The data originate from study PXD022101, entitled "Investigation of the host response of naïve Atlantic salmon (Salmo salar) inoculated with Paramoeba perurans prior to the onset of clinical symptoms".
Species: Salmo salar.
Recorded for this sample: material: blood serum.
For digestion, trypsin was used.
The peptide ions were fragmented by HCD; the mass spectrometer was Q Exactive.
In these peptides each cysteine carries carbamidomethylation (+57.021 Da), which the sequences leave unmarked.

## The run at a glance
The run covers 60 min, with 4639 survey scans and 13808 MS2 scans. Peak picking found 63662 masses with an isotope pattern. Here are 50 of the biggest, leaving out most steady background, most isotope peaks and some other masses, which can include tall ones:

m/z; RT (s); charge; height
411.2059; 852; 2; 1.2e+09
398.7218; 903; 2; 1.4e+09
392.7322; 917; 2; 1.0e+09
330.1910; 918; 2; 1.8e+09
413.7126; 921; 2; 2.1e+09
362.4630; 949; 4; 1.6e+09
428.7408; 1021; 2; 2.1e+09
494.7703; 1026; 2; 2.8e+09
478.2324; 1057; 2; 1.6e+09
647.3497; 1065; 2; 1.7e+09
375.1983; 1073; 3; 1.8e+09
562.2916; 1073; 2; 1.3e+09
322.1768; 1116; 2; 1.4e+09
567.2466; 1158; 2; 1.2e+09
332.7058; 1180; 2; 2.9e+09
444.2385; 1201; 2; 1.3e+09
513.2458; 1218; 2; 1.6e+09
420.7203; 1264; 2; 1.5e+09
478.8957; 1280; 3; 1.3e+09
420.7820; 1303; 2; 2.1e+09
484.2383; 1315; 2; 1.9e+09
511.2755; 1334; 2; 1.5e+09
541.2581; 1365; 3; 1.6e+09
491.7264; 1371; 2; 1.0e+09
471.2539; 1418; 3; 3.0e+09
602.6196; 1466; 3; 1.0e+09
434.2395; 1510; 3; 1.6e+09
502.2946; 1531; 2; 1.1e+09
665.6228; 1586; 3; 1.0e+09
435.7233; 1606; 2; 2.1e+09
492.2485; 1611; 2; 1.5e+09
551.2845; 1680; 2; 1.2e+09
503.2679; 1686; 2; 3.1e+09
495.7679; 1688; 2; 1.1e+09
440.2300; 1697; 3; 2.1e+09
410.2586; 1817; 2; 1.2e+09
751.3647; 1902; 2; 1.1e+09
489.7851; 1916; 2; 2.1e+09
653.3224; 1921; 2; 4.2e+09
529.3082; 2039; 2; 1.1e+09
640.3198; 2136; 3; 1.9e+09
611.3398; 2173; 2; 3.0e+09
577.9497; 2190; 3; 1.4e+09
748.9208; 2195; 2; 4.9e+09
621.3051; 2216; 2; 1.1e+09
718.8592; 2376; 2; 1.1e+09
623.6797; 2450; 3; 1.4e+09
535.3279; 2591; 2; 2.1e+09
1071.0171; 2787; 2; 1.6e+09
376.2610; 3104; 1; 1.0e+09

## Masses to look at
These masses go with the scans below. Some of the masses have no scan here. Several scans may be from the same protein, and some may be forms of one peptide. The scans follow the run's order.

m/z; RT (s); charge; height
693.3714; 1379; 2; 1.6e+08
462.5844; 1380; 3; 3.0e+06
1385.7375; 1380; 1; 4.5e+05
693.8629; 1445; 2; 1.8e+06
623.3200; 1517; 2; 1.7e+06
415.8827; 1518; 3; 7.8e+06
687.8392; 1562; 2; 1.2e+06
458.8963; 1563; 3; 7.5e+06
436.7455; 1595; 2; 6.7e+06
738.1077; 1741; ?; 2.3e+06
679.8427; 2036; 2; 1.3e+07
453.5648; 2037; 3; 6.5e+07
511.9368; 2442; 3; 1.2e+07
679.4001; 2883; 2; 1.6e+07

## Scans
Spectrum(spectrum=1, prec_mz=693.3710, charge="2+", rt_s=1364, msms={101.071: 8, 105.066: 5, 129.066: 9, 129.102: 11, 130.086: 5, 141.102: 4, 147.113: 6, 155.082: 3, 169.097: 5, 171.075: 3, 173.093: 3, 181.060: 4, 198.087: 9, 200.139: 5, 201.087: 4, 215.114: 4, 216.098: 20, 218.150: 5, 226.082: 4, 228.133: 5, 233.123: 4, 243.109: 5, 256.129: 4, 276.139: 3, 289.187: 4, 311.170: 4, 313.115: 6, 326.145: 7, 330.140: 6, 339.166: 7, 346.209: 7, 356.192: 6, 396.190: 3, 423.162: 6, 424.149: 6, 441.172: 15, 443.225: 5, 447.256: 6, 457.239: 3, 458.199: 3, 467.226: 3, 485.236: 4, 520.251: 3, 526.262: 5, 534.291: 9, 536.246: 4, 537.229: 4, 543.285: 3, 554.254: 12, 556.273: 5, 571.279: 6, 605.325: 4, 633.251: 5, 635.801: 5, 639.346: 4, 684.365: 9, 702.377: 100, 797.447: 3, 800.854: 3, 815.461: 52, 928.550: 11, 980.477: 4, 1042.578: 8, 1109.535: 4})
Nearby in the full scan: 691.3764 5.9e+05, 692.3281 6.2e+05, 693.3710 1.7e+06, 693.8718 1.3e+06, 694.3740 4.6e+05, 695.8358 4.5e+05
Hits:
1. GASQNIIPASTGAAK, probability 99%
Source protein: Glyceraldehyde-3-phosphate dehydrogenase (B5DGR2)
Fragment matches: y8 702.377; y9 815.461; b3 216.098; b5-NH3 441.172; b6-NH3 554.254; y1-H2O 129.102; y10 928.550; b2 129.066; b3-H2O 198.087; b7 684.365; y6 534.291; a2 101.071; y4 346.209; b4-H2O 326.145; internal-SQN 330.140; y1 147.113; y5 447.256; internal-QNI 356.192; b6 571.279; internal-QN 243.109; y2-H2O 200.139; internal-SQNI 443.225; internal-PA 169.097; y1-NH3 130.086; y2 218.150; internal-NI 228.133; internal-PAS 256.129; internal-PA-CO 141.102; internal-QN-CO 215.114; y3 289.187; internal-PASTGA 485.236; y7 605.325; b5 458.199; y9-H2O 797.447; a6 543.285

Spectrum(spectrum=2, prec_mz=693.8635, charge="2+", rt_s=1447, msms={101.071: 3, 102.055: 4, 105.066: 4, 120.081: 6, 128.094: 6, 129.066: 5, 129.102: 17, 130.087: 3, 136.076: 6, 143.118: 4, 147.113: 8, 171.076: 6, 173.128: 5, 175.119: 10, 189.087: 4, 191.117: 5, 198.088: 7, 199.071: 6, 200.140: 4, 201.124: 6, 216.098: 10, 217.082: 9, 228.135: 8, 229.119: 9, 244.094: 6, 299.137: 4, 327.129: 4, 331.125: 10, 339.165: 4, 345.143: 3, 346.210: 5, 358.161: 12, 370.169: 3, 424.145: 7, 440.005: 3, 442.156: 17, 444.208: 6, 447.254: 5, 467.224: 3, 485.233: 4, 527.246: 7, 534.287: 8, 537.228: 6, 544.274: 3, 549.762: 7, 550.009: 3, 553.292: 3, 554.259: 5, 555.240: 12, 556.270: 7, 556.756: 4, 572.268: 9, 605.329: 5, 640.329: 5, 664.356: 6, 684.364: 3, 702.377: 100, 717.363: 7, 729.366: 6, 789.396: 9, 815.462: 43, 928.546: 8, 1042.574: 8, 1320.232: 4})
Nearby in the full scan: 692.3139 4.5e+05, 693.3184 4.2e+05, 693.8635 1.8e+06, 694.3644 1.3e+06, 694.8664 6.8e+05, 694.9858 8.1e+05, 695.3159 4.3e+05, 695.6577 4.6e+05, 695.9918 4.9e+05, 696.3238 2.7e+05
Against scan 1, this peptide measures about 0.99 Da heavier. Recurring here: that scan's y1, y4, y5, y6, y7, y8, y9 and y10. Shifted by that mass: scan 1's b6 to 572.268.
Hits:
1. GASQ(+0.98)NIIPASTGAAK, probability 98%
Source protein: Glyceraldehyde-3-phosphate dehydrogenase (B5DGR2)
Fragment matches: y8 702.377; y9 815.462; b5-NH3 442.156; y1-H2O 129.102; b6-NH3 555.240; b3 216.098; internal-SQ(+0.98)N 331.125; b6 572.268; internal-SQ(+0.98) 217.082; internal-NI 228.135; y6 534.287; y1 147.113; y10 928.546; b3-H2O 198.088; y2-NH3 201.124; internal-SQ(+0.98)-H2O 199.071; internal-Q(+0.98)N 244.094; internal-ST-H2O 171.076; internal-SQ(+0.98)NI 444.208; y7 605.329; b6-H2O 554.259; y5 447.254; b2 129.066; y4 346.210; y2-H2O 200.140; internal-ST 189.087; b4-H2O 327.129; internal-PASTGA 485.233; a2 101.071; y1-NH3 130.087; a6 544.274; b4 345.143; y8-H2O 684.364

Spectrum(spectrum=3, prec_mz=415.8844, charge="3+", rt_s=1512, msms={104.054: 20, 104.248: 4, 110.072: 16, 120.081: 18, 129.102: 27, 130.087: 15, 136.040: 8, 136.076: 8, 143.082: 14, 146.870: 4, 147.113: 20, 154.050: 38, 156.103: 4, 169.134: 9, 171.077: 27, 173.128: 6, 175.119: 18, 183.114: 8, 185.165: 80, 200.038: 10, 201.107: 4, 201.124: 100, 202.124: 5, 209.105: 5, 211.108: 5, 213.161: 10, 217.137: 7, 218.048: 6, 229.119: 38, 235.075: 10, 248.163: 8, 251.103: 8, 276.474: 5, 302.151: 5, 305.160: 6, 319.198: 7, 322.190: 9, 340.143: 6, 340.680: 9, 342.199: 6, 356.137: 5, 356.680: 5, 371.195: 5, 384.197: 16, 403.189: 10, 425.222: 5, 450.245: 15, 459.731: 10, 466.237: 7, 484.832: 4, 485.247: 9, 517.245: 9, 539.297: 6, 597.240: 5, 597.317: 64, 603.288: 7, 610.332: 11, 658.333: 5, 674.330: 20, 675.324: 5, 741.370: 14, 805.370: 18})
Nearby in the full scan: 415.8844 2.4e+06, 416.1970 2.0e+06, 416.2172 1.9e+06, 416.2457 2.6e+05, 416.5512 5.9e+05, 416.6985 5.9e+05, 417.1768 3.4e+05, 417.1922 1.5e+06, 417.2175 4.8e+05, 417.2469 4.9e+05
Hits:
1. VIDLMAHM(+15.99)ATK, probability 98%
Source protein: Glyceraldehyde-3-phosphate dehydrogenase (B5DGR2)
Fragment matches: a2 185.165; y1-H2O 129.102; y6 674.330; y1 147.113; Imm-M 104.054; y7 805.370; Imm-H 110.072; y1-NH3 130.087; y7-CH4SO 741.370; y6-CH4SO 610.332; b2 213.161; y7 2+ 403.189; y8 2+ 459.731; y9 2+ 517.245; y9-CH4SO 2+ 485.247; y2 248.163; y3 319.198; y5 603.288; y4 466.237; internal-MAH 340.143; y5-CH4SO 539.297; y5 2+ 302.151; internal-AHM(+15.99) 356.137

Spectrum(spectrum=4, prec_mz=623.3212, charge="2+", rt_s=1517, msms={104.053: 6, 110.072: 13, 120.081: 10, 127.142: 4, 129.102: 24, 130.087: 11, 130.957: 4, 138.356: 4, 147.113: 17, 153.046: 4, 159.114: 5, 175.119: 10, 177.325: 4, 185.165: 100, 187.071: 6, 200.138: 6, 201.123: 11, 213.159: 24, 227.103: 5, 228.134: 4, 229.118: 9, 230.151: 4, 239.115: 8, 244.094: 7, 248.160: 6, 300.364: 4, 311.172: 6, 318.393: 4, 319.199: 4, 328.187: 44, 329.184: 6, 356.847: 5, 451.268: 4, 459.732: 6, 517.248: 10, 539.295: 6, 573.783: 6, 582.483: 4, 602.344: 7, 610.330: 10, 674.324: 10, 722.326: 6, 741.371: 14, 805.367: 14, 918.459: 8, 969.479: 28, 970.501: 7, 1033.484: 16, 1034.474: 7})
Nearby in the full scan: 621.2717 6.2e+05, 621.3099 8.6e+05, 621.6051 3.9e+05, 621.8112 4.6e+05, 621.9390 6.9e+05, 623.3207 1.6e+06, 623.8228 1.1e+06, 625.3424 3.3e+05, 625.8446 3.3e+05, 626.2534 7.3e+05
Same neutral mass as scan 3, in a different charge state and at about the same time. Recurring here: that scan's b2, y1, y2, y3, y6, y7, y8 2+ and y9 2+.
Hits:
1. VIDLMAHM(+15.99)ATK, probability 90%
2. VIDLM(+15.99)AHMATK, probability 10%
Source protein: Glyceraldehyde-3-phosphate dehydrogenase (B5DGR2)
Fragment matches for the first candidate: a2 185.165; b3 328.187; y9-CH4SO 969.479; y1-H2O 129.102; b2 213.159; y1 147.113; y9 1033.484; y7 805.367; y7-CH4SO 741.371; Imm-H 110.072; internal-ID-CO 201.123; y1-NH3 130.087; y9 2+ 517.248; y6-CH4SO 610.330; y6 674.324; internal-ID 229.118; y8 918.459; y5-CH4SO 539.295; y2 248.160; y8 2+ 459.732; Imm-M 104.053; y10 2+ 573.783; y3 319.199; y2-H2O 230.151

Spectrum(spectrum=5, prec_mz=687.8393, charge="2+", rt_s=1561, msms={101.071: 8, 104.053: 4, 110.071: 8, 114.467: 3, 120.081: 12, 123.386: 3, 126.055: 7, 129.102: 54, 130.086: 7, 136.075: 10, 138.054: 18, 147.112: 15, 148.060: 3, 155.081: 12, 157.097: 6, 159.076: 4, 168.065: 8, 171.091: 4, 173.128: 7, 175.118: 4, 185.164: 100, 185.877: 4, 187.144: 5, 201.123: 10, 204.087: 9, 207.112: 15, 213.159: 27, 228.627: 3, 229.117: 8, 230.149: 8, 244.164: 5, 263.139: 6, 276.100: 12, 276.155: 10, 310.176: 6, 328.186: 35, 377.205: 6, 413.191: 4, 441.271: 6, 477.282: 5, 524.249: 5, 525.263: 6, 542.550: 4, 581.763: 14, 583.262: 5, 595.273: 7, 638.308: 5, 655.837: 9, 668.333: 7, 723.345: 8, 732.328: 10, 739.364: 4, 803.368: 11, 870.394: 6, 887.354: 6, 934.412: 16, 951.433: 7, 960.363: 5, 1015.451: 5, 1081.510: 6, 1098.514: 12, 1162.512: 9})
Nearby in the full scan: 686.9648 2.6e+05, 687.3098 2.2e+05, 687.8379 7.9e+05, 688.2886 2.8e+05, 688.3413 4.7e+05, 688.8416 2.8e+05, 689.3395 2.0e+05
Relative to scan 3, the neutral mass is about 129.03 Da heavier. Recurring here: scan 3's b2. Shifted by that mass: that scan's y2 to 377.205 (y3 here), y4 to 595.273 (y5 here), y5 to 732.328 (y6 here), y6 to 803.368 (y7 here), y7 to 934.412 (y8 here).
Hits:
1. VIDLMAHM(+15.99)ATKE, probability 99%
Source protein: Glyceraldehyde-3-phosphate dehydrogenase (B5DGR2)
Fragment matches: a2 185.164; b3 328.186; b2 213.159; y8 934.412; y10 2+ 581.763; y10-CH4SO 1098.514; y7 803.368; y2 276.155; internal-ID-CO 201.123; y6 732.328; y10 1162.512; p-CH4SO 2+ 655.837; internal-TK 230.149; internal-ID 229.117; Imm-H 110.071; y5 595.273; y6-CH4SO 668.333; b4 441.271; b3-H2O 310.176; y3 377.205; b10-H2O 1081.510; y11 2+ 638.308; y9 2+ 524.249; Imm-M 104.053; y1 148.060

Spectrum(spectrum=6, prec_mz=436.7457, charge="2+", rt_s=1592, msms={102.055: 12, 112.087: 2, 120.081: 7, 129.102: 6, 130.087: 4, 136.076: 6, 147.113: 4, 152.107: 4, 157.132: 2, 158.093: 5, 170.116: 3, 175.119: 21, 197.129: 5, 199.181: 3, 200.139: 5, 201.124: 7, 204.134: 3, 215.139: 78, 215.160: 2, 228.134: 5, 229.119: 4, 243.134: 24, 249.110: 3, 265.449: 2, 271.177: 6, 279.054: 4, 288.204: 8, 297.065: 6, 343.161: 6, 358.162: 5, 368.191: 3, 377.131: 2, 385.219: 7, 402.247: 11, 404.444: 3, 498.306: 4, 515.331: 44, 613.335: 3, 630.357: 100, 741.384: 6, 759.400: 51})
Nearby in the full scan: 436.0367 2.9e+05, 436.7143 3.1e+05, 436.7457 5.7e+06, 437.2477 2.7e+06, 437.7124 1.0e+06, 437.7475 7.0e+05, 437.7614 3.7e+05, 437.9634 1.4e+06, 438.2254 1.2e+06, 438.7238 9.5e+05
Hits:
1. LEDLNLR, probability 99%
Source protein: Carboxypeptidase N subunit 2 (zgc:153913, A0A1S3QZ02)
Fragment matches: y5 630.357; a2 215.139; y6 759.400; y4 515.331; b2 243.134; y1 175.119; Imm-E 102.055; y3 402.247; y2 288.204; y3-NH3 385.219; internal-DL-CO 201.124; internal-DLN 343.161; y6-H2O 741.384; y2-NH3 271.177; b3 358.162; internal-LN 228.134; y1-NH3 158.093; internal-LN-CO 200.139; y4-NH3 498.306; internal-DL 229.119; y5-NH3 613.335; Imm-R-NH3 112.087

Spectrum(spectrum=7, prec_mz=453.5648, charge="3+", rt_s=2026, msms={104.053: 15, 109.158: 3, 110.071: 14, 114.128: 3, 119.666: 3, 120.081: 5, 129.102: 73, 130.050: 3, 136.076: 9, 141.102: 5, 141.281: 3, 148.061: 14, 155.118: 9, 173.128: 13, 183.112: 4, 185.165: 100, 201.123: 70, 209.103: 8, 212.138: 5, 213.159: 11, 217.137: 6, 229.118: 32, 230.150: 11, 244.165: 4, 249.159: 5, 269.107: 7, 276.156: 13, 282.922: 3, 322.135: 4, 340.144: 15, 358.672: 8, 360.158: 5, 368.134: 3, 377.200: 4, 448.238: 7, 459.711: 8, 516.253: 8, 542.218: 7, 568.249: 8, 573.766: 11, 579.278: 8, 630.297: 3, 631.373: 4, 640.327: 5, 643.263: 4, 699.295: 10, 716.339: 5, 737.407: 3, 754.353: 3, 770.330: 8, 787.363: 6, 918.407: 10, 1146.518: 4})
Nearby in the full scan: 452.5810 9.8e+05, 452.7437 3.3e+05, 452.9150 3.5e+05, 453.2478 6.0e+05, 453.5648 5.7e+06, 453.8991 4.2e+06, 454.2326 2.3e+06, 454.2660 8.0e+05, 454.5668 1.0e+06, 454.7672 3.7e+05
Compared with scan 5, this peptide measures about 15.99 Da lighter. Recurring here: that scan's b2, y1, y2 and y3. Shifted by that mass, divided by the ion's charge: that scan's y5 to 579.278, y6 to 716.339, y7 to 787.363, y8 to 918.407, y9 2+ to 516.253.
Hits:
1. VIDLMAHMATKE, probability 99%
Source protein: Glyceraldehyde-3-phosphate dehydrogenase (B5DGR2)
Fragment matches: a2 185.165; internal-ID-CO 201.123; internal-ID 229.118; internal-MAH 340.144; Imm-M 104.053; Imm-H 110.071; y1 148.061; y2 276.156; internal-TK 230.150; b2 213.159; y10 2+ 573.766; y8 918.407; y9 2+ 516.253; y5 579.278; y8 2+ 459.711; y6 2+ 358.672; internal-AH 209.103; y4 448.238; internal-HM 269.107; y7 787.363; y6 716.339; internal-TK-H2O 212.138; internal-DLM 360.158; y10 1146.518; y3 377.200; y1-H2O 130.050

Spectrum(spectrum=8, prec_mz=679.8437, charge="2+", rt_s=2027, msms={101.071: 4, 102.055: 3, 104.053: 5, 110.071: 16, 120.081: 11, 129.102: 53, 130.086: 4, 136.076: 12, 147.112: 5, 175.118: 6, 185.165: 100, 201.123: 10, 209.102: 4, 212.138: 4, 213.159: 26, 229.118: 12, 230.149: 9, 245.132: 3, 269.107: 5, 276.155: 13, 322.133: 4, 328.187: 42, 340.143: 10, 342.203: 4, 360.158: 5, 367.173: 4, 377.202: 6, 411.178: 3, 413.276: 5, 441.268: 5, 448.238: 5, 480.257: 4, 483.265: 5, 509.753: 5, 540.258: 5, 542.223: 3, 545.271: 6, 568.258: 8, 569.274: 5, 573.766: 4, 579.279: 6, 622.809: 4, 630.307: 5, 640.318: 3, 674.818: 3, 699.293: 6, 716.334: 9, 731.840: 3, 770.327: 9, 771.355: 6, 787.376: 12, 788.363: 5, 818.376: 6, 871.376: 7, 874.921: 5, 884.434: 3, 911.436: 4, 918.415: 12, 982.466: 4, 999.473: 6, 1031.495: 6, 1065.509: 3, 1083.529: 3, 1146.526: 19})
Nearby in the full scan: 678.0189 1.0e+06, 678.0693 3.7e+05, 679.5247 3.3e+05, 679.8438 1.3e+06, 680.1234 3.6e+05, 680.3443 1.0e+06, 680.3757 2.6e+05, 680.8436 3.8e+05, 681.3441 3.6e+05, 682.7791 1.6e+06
The same neutral mass as scan 7, at another charge and at about the same time. Recurring here: that scan's y3, y4, y5, y6, y7, y8, y10 and y10 2+.
Hits:
1. VIDLMAHMATKE, probability 99%
Source protein: Glyceraldehyde-3-phosphate dehydrogenase (B5DGR2)
Fragment matches: a2 185.165; b3 328.187; b2 213.159; y10 1146.526; Imm-H 110.071; y2 276.155; y7 787.376; internal-ID 229.118; y8 918.415; internal-MAH 340.143; internal-ID-CO 201.123; y6 716.334; internal-TK 230.149; y9 1031.495; y3 377.202; y5 579.279; b4 441.268; internal-HM 269.107; a4 413.276; Imm-M 104.053; internal-DLM 360.158; y11 2+ 630.307; y4 448.238; b8 911.436; y10 2+ 573.766; internal-TK-H2O 212.138; b9 982.466; internal-IDL 342.203; internal-AH 209.102; internal-AHMA 411.178; b10-H2O 1065.509; b10 1083.529; Imm-E 102.055; internal-LM 245.132

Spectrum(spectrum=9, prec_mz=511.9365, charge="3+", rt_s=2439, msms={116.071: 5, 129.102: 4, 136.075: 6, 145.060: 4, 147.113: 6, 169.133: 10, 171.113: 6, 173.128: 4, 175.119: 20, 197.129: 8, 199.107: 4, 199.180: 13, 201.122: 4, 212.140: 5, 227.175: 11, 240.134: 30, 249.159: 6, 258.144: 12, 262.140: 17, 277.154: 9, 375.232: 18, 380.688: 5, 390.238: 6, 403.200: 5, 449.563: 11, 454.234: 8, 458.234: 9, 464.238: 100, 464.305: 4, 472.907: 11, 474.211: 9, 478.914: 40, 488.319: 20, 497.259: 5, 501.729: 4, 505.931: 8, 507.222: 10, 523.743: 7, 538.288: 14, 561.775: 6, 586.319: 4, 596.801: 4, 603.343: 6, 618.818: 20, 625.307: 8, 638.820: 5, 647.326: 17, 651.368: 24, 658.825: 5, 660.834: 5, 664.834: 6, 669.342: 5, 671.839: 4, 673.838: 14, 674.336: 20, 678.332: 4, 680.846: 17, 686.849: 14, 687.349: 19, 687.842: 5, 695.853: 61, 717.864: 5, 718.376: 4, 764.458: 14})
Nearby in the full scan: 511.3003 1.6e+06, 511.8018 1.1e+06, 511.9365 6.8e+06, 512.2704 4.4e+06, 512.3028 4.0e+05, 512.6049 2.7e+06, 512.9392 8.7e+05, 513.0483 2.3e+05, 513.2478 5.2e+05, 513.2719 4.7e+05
Hits:
1. VPTPNVSVVDLTVR with a calcium ion in place of two protons (+37.947 Da); the site is not settled, probability 40%
Source protein: Glyceraldehyde-3-phosphate dehydrogenase (B5DGR2), if the peptide is right
Fragment matches: y13 3+ 478.914; y4 488.319; y1 175.119; y11 2+ 618.818; y3 375.232; a2 169.133; p-H2O 3+ 505.931; b2 197.129; y10-NH3 2+ 561.775; y13 2+ 717.864; y12 2+ 669.342; y12-NH3 2+ 660.834

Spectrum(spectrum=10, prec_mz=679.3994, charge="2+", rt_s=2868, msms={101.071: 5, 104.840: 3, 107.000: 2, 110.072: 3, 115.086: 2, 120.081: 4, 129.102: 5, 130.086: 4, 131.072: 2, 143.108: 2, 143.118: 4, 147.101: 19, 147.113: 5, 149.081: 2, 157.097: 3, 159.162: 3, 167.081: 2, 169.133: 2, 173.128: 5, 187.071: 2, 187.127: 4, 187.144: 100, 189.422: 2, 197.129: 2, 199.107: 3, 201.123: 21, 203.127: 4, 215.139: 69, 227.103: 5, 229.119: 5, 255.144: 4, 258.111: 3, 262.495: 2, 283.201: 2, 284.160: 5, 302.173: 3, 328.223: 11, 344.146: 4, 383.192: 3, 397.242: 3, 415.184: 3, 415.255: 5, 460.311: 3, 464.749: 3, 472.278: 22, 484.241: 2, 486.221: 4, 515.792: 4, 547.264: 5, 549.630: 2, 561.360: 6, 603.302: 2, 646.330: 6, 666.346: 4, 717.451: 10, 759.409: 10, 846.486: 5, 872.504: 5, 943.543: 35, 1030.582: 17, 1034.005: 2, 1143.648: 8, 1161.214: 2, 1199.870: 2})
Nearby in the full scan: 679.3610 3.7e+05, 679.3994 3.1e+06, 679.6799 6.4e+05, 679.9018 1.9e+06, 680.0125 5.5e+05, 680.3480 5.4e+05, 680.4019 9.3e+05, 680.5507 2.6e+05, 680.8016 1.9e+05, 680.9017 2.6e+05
Hits:
1. LTISPSLLGELSK, probability 75%
Source protein: Transaldolase (LOC106587773, A0ABM3E089), if the peptide is right
Fragment matches: a2 187.144; b2 215.139; y9 943.543; y9 2+ 472.278; internal-IS 201.123; y10 1030.582; b3 328.223; y11 1143.648; y8 846.486; internal-IS-CO 173.128; b4 415.255; y1 147.113; y1-H2O 129.102; internal-TIS-H2O 284.160; y10 2+ 515.792; y1-NH3 130.086; b4-H2O 397.242; internal-TIS 302.173; b2-H2O 197.129; internal-GE 187.071

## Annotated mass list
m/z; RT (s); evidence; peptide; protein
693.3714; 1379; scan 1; GASQNIIPASTGAAK; Glyceraldehyde-3-phosphate dehydrogenase (B5DGR2)
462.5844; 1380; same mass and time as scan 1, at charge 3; GASQNIIPASTGAAK; Glyceraldehyde-3-phosphate dehydrogenase (B5DGR2)
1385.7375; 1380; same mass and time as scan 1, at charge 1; GASQNIIPASTGAAK; Glyceraldehyde-3-phosphate dehydrogenase (B5DGR2)
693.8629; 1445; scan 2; GASQ(+0.98)NIIPASTGAAK; Glyceraldehyde-3-phosphate dehydrogenase (B5DGR2)
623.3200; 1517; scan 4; VIDLMAHM(+15.99)ATK (site uncertain); Glyceraldehyde-3-phosphate dehydrogenase (B5DGR2)
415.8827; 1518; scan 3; VIDLMAHM(+15.99)ATK; Glyceraldehyde-3-phosphate dehydrogenase (B5DGR2)
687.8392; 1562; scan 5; VIDLMAHM(+15.99)ATKE; Glyceraldehyde-3-phosphate dehydrogenase (B5DGR2)
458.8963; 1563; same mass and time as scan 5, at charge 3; VIDLMAHM(+15.99)ATKE; Glyceraldehyde-3-phosphate dehydrogenase (B5DGR2)
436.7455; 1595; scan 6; LEDLNLR; Carboxypeptidase N subunit 2 (A0A1S3QZ02)
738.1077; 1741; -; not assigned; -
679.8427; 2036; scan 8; VIDLMAHMATKE; Glyceraldehyde-3-phosphate dehydrogenase (B5DGR2)
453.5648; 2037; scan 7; VIDLMAHMATKE; Glyceraldehyde-3-phosphate dehydrogenase (B5DGR2)
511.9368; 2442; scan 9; VPTPNVSVVDLTVR, carrying a calcium ion in place of two protons (+37.947 Da) at an undetermined site (only a guess); Glyceraldehyde-3-phosphate dehydrogenase (B5DGR2), if the peptide is right
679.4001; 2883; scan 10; LTISPSLLGELSK (uncertain); Transaldolase (A0ABM3E089), if the peptide is right

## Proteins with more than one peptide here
- Scans 1, 2, 3, 4, 5, 7 and 8: 3 peptides of Glyceraldehyde-3-phosphate dehydrogenase (B5DGR2). These scans cover residues 200-214 and 323-334 of its 334 residues. Scan 9 may belong here too.